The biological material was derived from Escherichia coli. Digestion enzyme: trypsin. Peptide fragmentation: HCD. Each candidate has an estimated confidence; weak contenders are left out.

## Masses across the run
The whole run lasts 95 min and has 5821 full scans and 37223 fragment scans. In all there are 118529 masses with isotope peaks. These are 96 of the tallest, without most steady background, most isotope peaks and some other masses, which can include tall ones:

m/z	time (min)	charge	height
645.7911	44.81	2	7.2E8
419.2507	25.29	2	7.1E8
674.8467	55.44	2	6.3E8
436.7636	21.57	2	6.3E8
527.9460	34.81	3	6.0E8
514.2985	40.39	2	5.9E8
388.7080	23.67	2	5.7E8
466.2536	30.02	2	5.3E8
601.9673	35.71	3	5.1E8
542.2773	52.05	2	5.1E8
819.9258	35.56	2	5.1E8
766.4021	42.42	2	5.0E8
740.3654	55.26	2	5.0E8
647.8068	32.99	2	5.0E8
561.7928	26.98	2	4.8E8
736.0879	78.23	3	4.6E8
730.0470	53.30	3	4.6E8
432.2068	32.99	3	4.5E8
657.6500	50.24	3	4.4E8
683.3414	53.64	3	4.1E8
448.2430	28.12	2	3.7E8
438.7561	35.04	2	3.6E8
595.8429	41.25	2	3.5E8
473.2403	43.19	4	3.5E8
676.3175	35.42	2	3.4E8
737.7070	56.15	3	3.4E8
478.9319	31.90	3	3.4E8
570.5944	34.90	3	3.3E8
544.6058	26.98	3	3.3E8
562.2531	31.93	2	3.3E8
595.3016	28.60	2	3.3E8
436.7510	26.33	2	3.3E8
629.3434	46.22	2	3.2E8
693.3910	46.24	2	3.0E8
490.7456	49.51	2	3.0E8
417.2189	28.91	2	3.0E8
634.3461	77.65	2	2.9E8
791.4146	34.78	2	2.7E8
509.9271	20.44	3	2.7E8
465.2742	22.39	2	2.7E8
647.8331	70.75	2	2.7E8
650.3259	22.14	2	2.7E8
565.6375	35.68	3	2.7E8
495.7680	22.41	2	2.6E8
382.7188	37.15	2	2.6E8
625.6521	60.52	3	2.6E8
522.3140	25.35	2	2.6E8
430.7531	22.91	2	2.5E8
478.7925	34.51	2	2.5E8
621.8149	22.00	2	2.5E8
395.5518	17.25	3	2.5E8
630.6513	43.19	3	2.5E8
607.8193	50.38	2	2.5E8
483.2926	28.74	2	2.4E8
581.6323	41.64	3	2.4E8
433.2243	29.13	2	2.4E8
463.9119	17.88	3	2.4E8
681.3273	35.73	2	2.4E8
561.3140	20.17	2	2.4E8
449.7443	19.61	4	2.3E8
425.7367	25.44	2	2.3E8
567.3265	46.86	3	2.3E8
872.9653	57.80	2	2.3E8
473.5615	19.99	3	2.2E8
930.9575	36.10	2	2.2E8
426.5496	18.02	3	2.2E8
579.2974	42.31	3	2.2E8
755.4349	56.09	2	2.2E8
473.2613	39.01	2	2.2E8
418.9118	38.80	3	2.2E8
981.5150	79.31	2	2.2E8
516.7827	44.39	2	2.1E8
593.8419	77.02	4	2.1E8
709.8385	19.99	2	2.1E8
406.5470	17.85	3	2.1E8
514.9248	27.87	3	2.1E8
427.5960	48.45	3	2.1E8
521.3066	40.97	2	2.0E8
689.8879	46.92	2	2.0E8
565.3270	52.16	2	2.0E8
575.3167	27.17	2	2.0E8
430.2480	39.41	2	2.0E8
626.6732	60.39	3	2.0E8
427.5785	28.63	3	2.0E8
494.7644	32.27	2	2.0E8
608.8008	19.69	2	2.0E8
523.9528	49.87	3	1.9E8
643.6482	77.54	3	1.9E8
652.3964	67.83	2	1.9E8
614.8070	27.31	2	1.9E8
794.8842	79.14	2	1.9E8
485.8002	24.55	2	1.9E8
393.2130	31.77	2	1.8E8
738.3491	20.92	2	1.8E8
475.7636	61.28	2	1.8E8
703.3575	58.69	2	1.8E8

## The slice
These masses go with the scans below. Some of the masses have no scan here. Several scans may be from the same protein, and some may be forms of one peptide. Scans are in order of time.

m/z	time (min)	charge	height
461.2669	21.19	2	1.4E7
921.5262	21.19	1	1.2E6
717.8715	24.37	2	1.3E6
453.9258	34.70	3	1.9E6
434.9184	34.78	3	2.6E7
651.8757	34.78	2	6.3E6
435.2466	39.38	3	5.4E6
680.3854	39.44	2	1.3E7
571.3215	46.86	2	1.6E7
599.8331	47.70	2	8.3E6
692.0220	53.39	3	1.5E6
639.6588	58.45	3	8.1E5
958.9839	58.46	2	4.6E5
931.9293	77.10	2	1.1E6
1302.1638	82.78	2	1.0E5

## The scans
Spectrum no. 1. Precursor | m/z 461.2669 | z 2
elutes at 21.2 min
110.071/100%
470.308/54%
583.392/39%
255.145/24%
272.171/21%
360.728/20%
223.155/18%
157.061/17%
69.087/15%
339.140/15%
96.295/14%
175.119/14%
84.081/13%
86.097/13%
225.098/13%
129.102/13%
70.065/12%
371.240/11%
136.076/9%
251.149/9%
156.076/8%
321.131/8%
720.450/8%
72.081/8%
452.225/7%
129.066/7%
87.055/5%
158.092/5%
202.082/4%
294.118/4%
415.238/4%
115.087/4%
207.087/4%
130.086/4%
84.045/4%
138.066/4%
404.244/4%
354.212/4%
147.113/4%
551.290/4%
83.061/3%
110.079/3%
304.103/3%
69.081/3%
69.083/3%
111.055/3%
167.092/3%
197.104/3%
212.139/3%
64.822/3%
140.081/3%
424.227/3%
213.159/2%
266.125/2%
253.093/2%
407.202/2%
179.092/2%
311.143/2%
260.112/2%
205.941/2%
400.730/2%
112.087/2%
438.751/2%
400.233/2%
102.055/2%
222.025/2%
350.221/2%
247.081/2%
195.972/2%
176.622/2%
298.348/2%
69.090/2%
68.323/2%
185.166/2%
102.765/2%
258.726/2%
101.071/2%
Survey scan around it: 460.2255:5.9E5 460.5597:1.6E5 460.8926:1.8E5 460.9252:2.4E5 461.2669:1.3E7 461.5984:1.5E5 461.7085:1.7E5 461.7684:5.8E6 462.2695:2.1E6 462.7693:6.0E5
Labelled peaks: 175.119 y1 +R, 272.171 y2 +P, 371.240 y3 +V, 470.308 y4 +V, 583.392 y5 +I, 720.450 y6 +H, 360.728 y6++, 404.244 y7++ +S, 202.082 b2 +(+57.02)-GS, 339.140 b3 +H, 452.225 b4 +I, 551.290 b5 +V, 158.092 y1-NH3, 255.145 y2-NH3, 354.212 y3-NH3, 321.131 b3-H2O, 87.055 a1, 311.143 a3, 424.227 a4, 185.166 int IV-CO, 197.104 int SH-CO, 207.087 int SH-H2O, 213.159 int IV, 223.155 int HI-CO, 225.098 int SH, 251.149 int HI, 70.065 P immonium, 72.081 V immonium, 86.097 L/I immonium, 110.071 H immonium, 112.087 R-NH3 immonium
Candidates, best first:
* (+57.02)-GSHIVVPR | 90%
Source protein: Aerobic glycerol-3-phosphate dehydrogenase (glpD, P13035)

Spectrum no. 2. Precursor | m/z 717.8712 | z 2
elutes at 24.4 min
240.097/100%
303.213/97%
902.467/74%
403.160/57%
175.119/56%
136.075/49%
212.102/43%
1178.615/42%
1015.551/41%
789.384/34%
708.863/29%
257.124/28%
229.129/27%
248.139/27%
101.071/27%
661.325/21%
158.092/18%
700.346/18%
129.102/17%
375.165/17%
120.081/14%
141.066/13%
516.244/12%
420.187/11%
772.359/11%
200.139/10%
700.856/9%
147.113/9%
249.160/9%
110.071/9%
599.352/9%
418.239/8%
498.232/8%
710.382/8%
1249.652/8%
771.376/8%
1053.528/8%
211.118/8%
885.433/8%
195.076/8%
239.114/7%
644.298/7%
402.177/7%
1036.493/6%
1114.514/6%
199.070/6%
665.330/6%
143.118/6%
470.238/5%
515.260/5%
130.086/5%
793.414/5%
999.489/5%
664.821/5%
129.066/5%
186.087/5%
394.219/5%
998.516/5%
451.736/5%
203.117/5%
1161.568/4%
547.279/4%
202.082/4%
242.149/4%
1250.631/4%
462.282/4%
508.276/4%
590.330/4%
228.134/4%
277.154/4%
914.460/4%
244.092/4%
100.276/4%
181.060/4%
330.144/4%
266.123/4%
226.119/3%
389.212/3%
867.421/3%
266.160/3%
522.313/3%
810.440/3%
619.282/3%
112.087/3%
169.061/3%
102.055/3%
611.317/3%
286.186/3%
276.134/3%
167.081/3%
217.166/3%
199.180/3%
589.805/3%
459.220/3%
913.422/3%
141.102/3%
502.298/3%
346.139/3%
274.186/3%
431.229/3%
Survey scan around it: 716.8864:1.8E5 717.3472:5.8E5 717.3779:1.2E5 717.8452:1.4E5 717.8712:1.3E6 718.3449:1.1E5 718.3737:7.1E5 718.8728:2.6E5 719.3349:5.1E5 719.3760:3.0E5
Labelled peaks: none
Candidates, best first: unidentified

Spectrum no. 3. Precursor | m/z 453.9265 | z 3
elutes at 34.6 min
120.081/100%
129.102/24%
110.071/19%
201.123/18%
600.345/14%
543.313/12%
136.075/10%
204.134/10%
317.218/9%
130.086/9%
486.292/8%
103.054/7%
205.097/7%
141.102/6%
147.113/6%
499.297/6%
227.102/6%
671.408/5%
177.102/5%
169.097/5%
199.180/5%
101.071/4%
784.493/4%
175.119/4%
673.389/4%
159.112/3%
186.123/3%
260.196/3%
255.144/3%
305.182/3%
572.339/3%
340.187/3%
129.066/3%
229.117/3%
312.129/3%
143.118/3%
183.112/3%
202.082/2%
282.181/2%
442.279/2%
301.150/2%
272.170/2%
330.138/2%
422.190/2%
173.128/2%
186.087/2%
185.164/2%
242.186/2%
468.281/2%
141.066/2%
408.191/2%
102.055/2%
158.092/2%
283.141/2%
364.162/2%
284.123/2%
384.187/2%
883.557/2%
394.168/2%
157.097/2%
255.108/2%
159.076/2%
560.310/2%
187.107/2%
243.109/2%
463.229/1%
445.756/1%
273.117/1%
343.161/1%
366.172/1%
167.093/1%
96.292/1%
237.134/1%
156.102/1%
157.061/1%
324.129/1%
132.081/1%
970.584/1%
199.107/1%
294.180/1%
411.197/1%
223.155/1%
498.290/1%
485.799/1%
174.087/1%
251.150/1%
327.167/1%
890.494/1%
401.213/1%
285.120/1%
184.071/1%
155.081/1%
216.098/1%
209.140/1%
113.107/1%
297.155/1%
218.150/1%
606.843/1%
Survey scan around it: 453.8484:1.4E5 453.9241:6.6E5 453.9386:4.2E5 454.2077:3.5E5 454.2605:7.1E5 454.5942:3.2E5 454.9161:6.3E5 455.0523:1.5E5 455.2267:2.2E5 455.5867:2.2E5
Labelled peaks: 147.113 y1 +K, 260.196 y2 +I, 486.292 y4 +PE, 671.408 y5 +K(+57.02), 784.493 y6 +L, 883.557 y7 +V, 442.279 y7++, 970.584 y8 +S, 485.799 y8++, 606.843 y11++ +GAN, 205.097 b2 +FG, 129.102 y1-H2O, 130.086 y1-NH3, 242.186 y2-H2O, 468.281 y4-H2O, 177.102 a2, 243.109 int GAN, 255.108 int ANS-H2O, 273.117 int ANS, 283.141 int NSV-H2O, 301.150 int NSV, 330.138 int GANS, 340.187 int PEI, 102.055 E immonium, 120.081 F immonium
Candidates, best first:
* FGANSVLK(+57.02)PEIK | 65%
* FGANSVLKPE(+57.02)IK | 10%
* none of these | 25%
Source protein: Aerobic glycerol-3-phosphate dehydrogenase (glpD, P13035), if the peptide is right

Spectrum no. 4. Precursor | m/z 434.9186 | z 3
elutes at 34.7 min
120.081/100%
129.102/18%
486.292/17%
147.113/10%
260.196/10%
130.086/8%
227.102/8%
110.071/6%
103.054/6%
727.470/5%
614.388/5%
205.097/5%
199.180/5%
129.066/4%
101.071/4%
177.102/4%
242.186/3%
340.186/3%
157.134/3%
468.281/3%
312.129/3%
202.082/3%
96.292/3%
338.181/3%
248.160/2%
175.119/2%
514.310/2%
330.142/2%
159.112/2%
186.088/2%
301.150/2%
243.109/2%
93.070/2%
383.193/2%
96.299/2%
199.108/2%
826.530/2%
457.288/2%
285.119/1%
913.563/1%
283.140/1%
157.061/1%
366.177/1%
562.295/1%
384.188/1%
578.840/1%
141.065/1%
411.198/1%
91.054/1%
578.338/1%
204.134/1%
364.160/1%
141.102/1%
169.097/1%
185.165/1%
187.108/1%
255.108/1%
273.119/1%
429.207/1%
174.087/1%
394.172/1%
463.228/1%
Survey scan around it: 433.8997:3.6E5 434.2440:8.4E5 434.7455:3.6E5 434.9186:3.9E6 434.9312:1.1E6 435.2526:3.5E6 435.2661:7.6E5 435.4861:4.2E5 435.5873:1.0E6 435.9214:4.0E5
Labelled peaks: 147.113 y1 +K, 260.196 y2 +I, 486.292 y4 +PE, 614.388 y5 +K, 727.470 y6 +L, 826.530 y7 +V, 913.563 y8 +S, 457.288 y8++, 514.310 y9++ +N, 578.338 y11++ +GA, 205.097 b2 +FG, 129.102 y1-H2O, 130.086 y1-NH3, 242.186 y2-H2O, 468.281 y4-H2O, 177.102 a2, 101.071 int GA-CO, 129.066 int GA, 159.112 int SV-CO, 169.097 int SV-H2O, 174.087 int NS-CO, 186.088 int AN, 187.108 int SV, 199.108 int PE-CO, 202.082 int NS, 227.102 int PE, 243.109 int GAN, 255.108 int ANS-H2O, 273.119 int ANS, 283.140 int NSV-H2O, 301.150 int NSV, 330.142 int GANS, 340.186 int PEI, 120.081 F immonium, 578.840 y11++ M+1
Candidates, best first:
* FGANSVLKPEIK | 99%
Source protein: Aerobic glycerol-3-phosphate dehydrogenase (glpD, P13035)

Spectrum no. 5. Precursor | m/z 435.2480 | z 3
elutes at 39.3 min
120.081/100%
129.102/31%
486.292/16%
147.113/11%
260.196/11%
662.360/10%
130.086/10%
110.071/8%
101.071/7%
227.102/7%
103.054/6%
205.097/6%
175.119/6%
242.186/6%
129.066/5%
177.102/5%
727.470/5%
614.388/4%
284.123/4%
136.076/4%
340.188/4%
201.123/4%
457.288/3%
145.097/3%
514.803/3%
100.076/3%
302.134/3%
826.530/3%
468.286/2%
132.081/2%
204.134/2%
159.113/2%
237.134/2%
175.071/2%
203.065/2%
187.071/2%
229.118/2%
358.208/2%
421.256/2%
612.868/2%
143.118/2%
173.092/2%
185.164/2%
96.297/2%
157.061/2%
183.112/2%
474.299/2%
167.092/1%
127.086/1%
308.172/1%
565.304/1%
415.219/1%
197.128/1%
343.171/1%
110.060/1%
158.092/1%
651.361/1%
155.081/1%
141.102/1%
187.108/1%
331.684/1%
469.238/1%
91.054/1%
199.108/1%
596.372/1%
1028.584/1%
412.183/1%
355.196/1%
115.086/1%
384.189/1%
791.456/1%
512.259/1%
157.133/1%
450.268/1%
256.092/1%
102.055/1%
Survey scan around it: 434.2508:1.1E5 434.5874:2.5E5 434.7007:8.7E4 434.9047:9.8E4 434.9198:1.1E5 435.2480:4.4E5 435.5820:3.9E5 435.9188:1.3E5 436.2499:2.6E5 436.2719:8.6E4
Relative to scan 4, the neutral mass is about 0.99 Da heavier. The peaks in common include scan 4's b2, y1, y2, y4, y5, y6 and y8++. Shifted by that mass, divided by the ion's charge: scan 4's y9++ to 514.803.
Labelled peaks: 147.113 y1 +K, 260.196 y2 +I, 486.292 y4 +PE, 614.388 y5 +K, 727.470 y6 +L, 457.288 y8++ +SV, 514.803 y9++ +N(+0.98), 205.097 b2 +FG, 129.102 y1-H2O, 130.086 y1-NH3, 242.186 y2-H2O, 468.286 y4-H2O, 596.372 y5-H2O, 177.102 a2, 101.071 int GA-CO, 129.066 int GA, 159.113 int SV-CO, 175.071 int N(+0.98)S-CO, 187.071 int AN(+0.98), 187.108 int SV, 199.108 int PE-CO, 203.065 int N(+0.98)S, 227.102 int PE, 284.123 int N(+0.98)SV-H2O, 302.134 int N(+0.98)SV, 340.188 int PEI, 355.196 int KPE, 415.219 int N(+0.98)SVL, 102.055 E immonium, 120.081 F immonium
Candidates, best first:
* FGAN(+0.98)SVLKPEIK | 99%
Source protein: Aerobic glycerol-3-phosphate dehydrogenase (glpD, P13035)

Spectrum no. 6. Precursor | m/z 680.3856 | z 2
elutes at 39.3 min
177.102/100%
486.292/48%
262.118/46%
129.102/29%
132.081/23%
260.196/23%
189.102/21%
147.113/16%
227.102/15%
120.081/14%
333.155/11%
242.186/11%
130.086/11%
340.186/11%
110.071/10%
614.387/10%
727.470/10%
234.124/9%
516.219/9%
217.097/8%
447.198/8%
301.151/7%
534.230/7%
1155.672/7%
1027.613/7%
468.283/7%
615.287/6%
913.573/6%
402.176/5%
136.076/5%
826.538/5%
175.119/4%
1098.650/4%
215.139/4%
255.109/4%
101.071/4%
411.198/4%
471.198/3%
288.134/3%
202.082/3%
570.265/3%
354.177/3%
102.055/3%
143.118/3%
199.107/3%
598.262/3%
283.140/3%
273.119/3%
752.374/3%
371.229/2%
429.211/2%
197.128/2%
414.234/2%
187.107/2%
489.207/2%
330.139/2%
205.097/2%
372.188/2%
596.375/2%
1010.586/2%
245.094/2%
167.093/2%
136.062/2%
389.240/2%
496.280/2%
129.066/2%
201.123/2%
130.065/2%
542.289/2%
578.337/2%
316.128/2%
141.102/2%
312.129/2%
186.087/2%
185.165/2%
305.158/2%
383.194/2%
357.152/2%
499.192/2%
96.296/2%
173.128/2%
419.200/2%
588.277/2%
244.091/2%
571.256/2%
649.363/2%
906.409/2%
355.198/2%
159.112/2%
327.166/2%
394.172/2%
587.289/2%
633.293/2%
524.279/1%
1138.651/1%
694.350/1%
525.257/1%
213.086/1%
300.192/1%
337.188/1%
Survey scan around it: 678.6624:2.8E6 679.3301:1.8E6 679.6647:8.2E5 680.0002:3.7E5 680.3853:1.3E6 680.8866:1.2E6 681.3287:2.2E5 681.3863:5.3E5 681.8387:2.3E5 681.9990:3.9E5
Compared with scan 4, the neutral mass is about 57.02 Da heavier. Shared peaks include that scan's y1, y2, y4, y5, y6, y7, y8 and y11++. Shifted by that mass: scan 4's b2 to 262.118.
Labelled peaks: 147.113 y1 +K, 260.196 y2 +I, 389.240 y3 +E, 486.292 y4 +P, 614.387 y5 +K, 727.470 y6 +L, 826.538 y7 +V, 913.573 y8 +S, 1027.613 y9 +N, 1098.650 y10 +A, 1155.672 y11 +G, 578.337 y11++, 205.097 b1 +(+57.02)-F, 262.118 b2 +G, 333.155 b3 +A, 447.198 b4 +N, 534.230 b5 +S, 633.293 b6 +V, 129.102 y1-H2O, 130.086 y1-NH3, 242.186 y2-H2O, 371.229 y3-H2O, 468.283 y4-H2O, 596.375 y5-H2O, 1010.586 y9-NH3, 1138.651 y11-NH3, 516.219 b5-H2O, 615.287 b6-H2O, 177.102 a1, 234.124 a2, 305.158 a3, 419.200 a4, 101.071 int GA-CO, 129.066 int GA, 159.112 int SV-CO, 186.087 int AN, 187.107 int SV, 199.107 int PE-CO, 202.082 int NS, 227.102 int PE, 255.109 int ANS-H2O, 273.119 int ANS, 283.140 int NSV-H2O, 300.192 int SVL, 301.151 int NSV, 330.139 int GANS, 337.188 int KPE-H2O, 340.186 int PEI, 355.198 int KPE, 372.188 int ANSV, 414.234 int NSVL, 102.055 E immonium, 120.081 F immonium
Candidates, best first:
* (+57.02)-FGANSVLKPEIK | 90%
Source protein: Aerobic glycerol-3-phosphate dehydrogenase (glpD, P13035)

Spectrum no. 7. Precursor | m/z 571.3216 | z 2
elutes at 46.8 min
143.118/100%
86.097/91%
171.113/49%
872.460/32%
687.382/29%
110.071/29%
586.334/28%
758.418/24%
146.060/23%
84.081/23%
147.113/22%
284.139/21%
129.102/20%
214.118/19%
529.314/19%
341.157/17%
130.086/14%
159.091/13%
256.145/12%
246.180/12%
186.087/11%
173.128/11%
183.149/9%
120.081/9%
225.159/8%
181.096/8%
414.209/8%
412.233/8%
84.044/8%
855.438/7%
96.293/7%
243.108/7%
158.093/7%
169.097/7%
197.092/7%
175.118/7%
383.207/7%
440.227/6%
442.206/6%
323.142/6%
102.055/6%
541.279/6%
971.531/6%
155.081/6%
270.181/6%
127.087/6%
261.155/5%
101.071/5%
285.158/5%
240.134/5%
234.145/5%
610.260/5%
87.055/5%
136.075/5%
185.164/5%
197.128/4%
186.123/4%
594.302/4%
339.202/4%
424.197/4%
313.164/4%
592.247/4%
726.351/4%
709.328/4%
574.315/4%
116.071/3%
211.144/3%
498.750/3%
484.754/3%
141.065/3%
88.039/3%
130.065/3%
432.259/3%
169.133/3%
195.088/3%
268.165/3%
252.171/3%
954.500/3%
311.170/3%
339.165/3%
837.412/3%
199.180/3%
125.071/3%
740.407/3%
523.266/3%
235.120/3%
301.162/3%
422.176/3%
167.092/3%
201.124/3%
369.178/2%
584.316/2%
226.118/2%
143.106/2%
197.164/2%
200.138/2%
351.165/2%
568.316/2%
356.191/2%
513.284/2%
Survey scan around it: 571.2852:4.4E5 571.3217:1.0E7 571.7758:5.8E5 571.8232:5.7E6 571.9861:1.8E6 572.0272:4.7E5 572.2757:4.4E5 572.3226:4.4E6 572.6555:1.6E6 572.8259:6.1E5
Labelled peaks: 147.113 y1 +K, 246.180 y2 +V, 432.259 y3 +W, 529.314 y4 +P, 586.334 y5 +G, 687.382 y6 +T, 758.418 y7 +A, 872.460 y8 +N, 971.531 y9 +V, 171.113 b2 +GL, 270.181 b3 +V, 129.102 y1-H2O, 130.086 y1-NH3, 285.158 y5-NH3++, 740.407 y7-H2O, 855.438 y8-NH3, 954.500 y9-NH3, 252.171 b3-H2O, 143.118 a2, 127.087 int GP-CO, 155.081 int GP, 158.093 int NA-CO, 186.087 int NA, 186.123 int VN-CO, 214.118 int VN, 256.145 int PW-CO, 284.139 int PW, 383.207 int PWV, 440.227 int GPWV, 442.206 int TGPW, 84.081 K-NH3 immonium, 86.097 L/I immonium, 87.055 N immonium, 159.091 W immonium
Candidates, best first:
* GLVNATGPWVK | 99%
Source protein: Aerobic glycerol-3-phosphate dehydrogenase (glpD, P13035)

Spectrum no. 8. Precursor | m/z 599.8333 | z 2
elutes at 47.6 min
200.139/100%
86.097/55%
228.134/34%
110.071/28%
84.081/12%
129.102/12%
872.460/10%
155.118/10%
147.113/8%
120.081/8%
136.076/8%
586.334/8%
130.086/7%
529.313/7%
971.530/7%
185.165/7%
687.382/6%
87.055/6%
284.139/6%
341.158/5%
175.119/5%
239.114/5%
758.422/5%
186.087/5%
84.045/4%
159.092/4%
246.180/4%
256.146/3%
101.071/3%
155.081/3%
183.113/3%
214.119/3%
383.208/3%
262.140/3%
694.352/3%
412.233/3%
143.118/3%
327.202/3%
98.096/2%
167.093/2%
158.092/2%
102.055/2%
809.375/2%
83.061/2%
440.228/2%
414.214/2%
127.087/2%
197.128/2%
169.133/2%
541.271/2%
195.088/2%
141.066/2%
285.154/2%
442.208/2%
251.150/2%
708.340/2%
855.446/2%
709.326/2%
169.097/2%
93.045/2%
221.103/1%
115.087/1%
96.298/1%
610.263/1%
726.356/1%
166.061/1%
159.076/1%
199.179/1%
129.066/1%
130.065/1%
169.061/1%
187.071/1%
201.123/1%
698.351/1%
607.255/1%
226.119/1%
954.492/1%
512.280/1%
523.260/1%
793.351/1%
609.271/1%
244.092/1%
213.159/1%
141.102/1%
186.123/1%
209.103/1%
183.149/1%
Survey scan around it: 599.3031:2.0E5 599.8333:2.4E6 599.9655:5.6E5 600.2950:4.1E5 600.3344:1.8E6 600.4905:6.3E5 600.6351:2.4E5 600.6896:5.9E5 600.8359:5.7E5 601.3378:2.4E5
Compared with scan 7, this peptide measures about 57.02 Da heavier. Shared peaks include scan 7's y1, y2, y4, y5, y6, y7, y8 and y9. Shifted by that mass: scan 7's b2 to 228.134, b3 to 327.202.
Labelled peaks: 147.113 y1 +K, 246.180 y2 +V, 529.313 y4 +PW, 586.334 y5 +G, 687.382 y6 +T, 758.422 y7 +A, 872.460 y8 +N, 971.530 y9 +V, 228.134 b2 +(+57.02)-GL, 327.202 b3 +V, 512.280 b5 +NA, 129.102 y1-H2O, 130.086 y1-NH3, 87.055 a1, 200.139 a2, 127.087 int GP-CO, 141.066 int TG-H2O, 155.081 int GP, 158.092 int NA-CO, 159.076 int TG, 185.165 int LV-CO, 186.087 int NA, 186.123 int VN-CO, 213.159 int LV, 214.119 int VN, 256.146 int PW-CO, 284.139 int PW, 285.154 int VNA, 341.158 int GPW, 383.208 int PWV, 440.228 int GPWV, 442.208 int TGPW, 84.081 K-NH3 immonium, 86.097 L/I immonium, 159.092 W immonium
Candidates, best first:
* (+57.02)-GLVNATGPWVK | 70%
* none of these | 30%
Source protein: Aerobic glycerol-3-phosphate dehydrogenase (glpD, P13035), if the peptide is right

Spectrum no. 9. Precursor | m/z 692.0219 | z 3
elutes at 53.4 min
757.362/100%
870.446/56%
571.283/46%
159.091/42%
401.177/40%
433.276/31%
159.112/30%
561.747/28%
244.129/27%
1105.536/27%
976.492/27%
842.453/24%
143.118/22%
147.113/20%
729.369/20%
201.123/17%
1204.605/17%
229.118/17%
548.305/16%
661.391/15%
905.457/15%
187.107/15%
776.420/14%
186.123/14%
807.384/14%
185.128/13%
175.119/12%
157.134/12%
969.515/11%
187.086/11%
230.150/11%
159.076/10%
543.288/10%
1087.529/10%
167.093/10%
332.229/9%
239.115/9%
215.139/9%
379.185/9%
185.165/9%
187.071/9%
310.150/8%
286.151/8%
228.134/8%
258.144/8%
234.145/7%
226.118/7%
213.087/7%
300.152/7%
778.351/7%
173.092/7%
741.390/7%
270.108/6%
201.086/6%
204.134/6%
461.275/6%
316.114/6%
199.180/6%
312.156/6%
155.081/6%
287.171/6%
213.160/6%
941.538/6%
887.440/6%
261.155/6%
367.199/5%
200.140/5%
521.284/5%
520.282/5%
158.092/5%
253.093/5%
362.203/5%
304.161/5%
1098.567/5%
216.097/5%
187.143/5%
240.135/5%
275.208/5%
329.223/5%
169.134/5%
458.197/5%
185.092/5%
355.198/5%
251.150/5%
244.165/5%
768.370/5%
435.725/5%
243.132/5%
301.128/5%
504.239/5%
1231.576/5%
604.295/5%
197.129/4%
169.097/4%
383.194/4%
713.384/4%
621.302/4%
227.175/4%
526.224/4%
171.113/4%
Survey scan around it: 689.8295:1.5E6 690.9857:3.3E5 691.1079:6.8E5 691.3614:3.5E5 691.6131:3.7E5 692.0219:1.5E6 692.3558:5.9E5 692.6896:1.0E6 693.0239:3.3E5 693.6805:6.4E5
Labelled peaks: 147.113 y1 +K, 275.208 y2 +K, 332.229 y3 +G, 433.276 y4 +T, 548.305 y5 +D, 661.391 y6 +I, 776.420 y7 +D, 905.457 y8 +E, 976.492 y9 +A, 1105.536 y10 +E, 1204.605 y11 +V, 286.151 b2 +RE, 401.177 b3 +N(+0.98), 458.197 b4 +G, 571.283 b5 +L, 757.362 b6 +W, 379.185 b6++, 870.446 b7 +I, 435.725 b7++, 969.515 b8 +V, 1098.567 b9 +E, 887.440 y8-H2O, 1087.529 y10-H2O, 543.288 a5, 729.369 a6, 842.453 a7, 143.118 int GL-CO, 159.076 int TG, 171.113 int GL, 173.092 int EA-CO, 185.165 int IV-CO, 186.123 int GK, 201.086 int EA, 201.123 int VE-CO, 213.160 int IV, 229.118 int VE, 287.171 int TGK, 316.114 int AED, 159.091 W immonium
Candidates, best first:
* REN(+0.98)GLWIVEAEDIDTGKK | 98%
Source protein: Aerobic glycerol-3-phosphate dehydrogenase (glpD, P13035)

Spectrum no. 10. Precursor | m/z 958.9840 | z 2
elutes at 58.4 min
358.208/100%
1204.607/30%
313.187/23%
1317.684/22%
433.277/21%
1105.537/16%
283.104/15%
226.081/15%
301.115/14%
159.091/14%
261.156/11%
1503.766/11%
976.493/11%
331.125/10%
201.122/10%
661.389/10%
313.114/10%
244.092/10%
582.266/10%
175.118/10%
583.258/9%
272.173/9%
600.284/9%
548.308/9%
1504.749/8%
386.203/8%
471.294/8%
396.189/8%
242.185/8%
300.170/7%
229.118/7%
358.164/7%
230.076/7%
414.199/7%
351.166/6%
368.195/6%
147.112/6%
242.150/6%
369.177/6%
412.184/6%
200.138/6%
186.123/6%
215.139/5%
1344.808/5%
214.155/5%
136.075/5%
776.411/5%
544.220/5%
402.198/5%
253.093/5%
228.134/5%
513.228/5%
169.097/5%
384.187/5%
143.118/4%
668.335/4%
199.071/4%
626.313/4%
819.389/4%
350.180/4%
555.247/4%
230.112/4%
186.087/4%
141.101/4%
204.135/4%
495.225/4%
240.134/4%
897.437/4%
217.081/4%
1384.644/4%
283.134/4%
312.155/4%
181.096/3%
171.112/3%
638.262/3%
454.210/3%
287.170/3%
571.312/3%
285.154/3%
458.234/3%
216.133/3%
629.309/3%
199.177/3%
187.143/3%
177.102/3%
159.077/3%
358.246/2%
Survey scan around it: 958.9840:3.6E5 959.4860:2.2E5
Relative to scan 9, the neutral mass is about 157.09 Da lighter. Recurring here: scan 9's y1, y4, y5, y6, y7, y9, y10 and y11. Shifted by that mass: that scan's b3 to 244.092 (b2 here), b4 to 301.115 (b3 here), b5 to 414.199 (b4 here), b6 to 600.284 (b5 here).
Labelled peaks: 147.112 y1 +K, 433.277 y4 +TGK, 548.308 y5 +D, 661.389 y6 +I, 776.411 y7 +D, 976.493 y9 +AE, 1105.537 y10 +E, 1204.607 y11 +V, 1317.684 y12 +I, 1503.766 y13 +W, 244.092 b2 +EN, 301.115 b3 +G, 414.199 b4 +L, 600.284 b5 +W, 226.081 b2-H2O, 283.104 b3-H2O, 396.189 b4-H2O, 582.266 b5-H2O, 583.258 b5-NH3, 386.203 a4, 285.154 int NGL, 287.170 int TGK, 358.164 int EDI, 402.198 int DTGK, 159.091 W immonium
Candidates, best first:
* ENGLWIVEAEDIDTGKK | 98%
Source protein: Aerobic glycerol-3-phosphate dehydrogenase (glpD, P13035)

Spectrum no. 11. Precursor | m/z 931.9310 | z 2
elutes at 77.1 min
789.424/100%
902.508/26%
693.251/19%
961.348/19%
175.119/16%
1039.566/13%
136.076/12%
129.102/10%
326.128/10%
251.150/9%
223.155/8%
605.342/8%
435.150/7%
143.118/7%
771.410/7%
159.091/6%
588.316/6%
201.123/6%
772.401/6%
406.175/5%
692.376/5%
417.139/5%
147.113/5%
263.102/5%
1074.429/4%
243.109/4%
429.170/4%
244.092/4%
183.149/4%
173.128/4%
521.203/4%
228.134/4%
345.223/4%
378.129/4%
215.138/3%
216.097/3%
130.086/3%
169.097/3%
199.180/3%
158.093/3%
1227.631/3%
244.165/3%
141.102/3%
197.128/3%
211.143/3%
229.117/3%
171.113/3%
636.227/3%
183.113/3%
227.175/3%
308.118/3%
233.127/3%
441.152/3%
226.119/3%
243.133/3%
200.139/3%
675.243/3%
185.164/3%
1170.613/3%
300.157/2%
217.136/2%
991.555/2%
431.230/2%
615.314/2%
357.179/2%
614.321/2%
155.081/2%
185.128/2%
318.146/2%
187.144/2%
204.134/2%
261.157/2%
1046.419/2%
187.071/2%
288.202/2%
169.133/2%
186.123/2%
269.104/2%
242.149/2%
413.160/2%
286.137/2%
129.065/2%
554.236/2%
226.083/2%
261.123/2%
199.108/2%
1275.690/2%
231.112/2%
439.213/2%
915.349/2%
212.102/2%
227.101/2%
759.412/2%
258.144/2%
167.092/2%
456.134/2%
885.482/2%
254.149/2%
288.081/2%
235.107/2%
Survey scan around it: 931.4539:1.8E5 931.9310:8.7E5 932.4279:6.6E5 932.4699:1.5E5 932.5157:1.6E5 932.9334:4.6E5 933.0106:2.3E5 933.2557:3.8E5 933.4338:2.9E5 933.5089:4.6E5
Labelled peaks: 175.119 y1 +R, 288.202 y2 +I, 345.223 y3 +G, 605.342 y5 +PY, 692.376 y6 +S, 789.424 y7 +P, 902.508 y8 +L, 1039.566 y9 +H, 1170.613 y10 +M, 1227.631 y11 +G, 614.321 y11++, 406.175 b3 +(-17.03)-QFF, 521.203 b4 +D, 636.227 b5 +D, 693.251 b6 +G, 961.348 b8 +MH, 1074.429 b9 +L, 158.093 y1-NH3, 588.316 y5-NH3, 771.410 y7-H2O, 772.401 y7-NH3, 885.482 y8-NH3, 675.243 b6-H2O, 231.112 a2, 143.118 int GI-CO, 171.113 int GI, 183.149 int LP-CO, 211.143 int LP, 223.155 int HL-CO, 233.127 int PY-CO, 235.107 int FD-CO, 251.150 int HL, 261.123 int PY, 263.102 int FD, 269.104 int MH, 288.081 int DDG, 318.146 int PYG, 326.128 int GMH, 378.129 int FDD, 431.230 int PYGI, 435.150 int FDDG, 439.213 int GMHL, 441.152 int DGMH, 615.314 int PSPYGI, 136.076 Y immonium
Candidates, best first:
* (-17.03)-QFFDDGMHLPSPYGIR | 99%
Source protein: Aerobic glycerol-3-phosphate dehydrogenase (glpD, P13035)

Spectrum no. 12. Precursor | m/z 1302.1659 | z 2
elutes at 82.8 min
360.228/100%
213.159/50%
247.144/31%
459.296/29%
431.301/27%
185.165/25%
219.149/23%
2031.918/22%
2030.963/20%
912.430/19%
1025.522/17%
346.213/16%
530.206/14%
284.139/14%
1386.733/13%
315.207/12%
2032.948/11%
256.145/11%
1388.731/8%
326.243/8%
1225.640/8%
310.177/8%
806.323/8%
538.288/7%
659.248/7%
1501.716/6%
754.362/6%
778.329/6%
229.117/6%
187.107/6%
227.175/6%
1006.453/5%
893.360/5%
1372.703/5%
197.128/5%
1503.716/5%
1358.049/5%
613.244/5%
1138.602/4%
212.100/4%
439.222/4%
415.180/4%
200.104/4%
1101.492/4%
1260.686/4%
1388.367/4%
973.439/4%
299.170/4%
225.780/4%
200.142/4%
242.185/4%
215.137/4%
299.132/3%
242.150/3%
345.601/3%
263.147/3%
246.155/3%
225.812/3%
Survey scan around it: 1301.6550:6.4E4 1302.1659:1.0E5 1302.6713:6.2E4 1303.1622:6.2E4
Labelled peaks: 310.177 y2 +YK, 439.222 y3 +E, 538.288 y4 +V, 754.362 y6 +TD, 912.430 y8 +GT, 1025.522 y9 +I, 1138.602 y10 +I, 1225.640 y11 +S, 1372.703 y12 +F, 1501.716 y13 +E, 2030.963 y17, 213.159 b2 +IV, 360.228 b3 +F, 459.296 b4 +V, 185.165 a2, 431.301 a4, 219.149 int VF-CO, 227.175 int II, 229.117 int VE, 247.144 int VF, 256.145 int PW-CO, 284.139 int PW, 346.213 int VFV, 415.180 int PWM, 530.206 int PWMD, 659.248 int PWMDE, 806.323 int PWMDEF
Candidates, best first:
* IVFVIPWMDEFSIIGTTDVEYK selected as M+1 | 99%
Source protein: Aerobic glycerol-3-phosphate dehydrogenase (glpD, P13035)

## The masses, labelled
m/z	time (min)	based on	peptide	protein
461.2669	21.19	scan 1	(+57.02)-GSHIVVPR	glpD
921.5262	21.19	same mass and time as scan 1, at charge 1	(+57.02)-GSHIVVPR	glpD
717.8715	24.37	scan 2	no label	-
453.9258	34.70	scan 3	FGANSVLK(+57.02)PEIK (uncertain)	glpD, if the peptide is right
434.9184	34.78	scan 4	FGANSVLKPEIK	glpD
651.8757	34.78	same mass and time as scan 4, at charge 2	FGANSVLKPEIK	glpD
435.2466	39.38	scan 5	FGAN(+0.98)SVLKPEIK	glpD
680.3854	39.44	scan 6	(+57.02)-FGANSVLKPEIK	glpD
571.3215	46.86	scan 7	GLVNATGPWVK	glpD
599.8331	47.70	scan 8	(+57.02)-GLVNATGPWVK (uncertain)	glpD, if the peptide is right
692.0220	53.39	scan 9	REN(+0.98)GLWIVEAEDIDTGKK	glpD
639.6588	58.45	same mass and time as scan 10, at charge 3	ENGLWIVEAEDIDTGKK	glpD
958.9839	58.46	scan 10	ENGLWIVEAEDIDTGKK	glpD
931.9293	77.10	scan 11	(-17.03)-QFFDDGMHLPSPYGIR	glpD
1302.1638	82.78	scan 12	IVFVIPWMDEFSIIGTTDVEYK selected as M+1	glpD

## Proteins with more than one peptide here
- Scans 1, 4, 5, 6, 7, 9, 10, 11 and 12: 7 peptides of Aerobic glycerol-3-phosphate dehydrogenase (glpD, P13035). These scans cover residues 125-136, 177-194, 201-227, 231-238 and 255-276 of its 501 residues. Scans 3 and 8 may belong here too.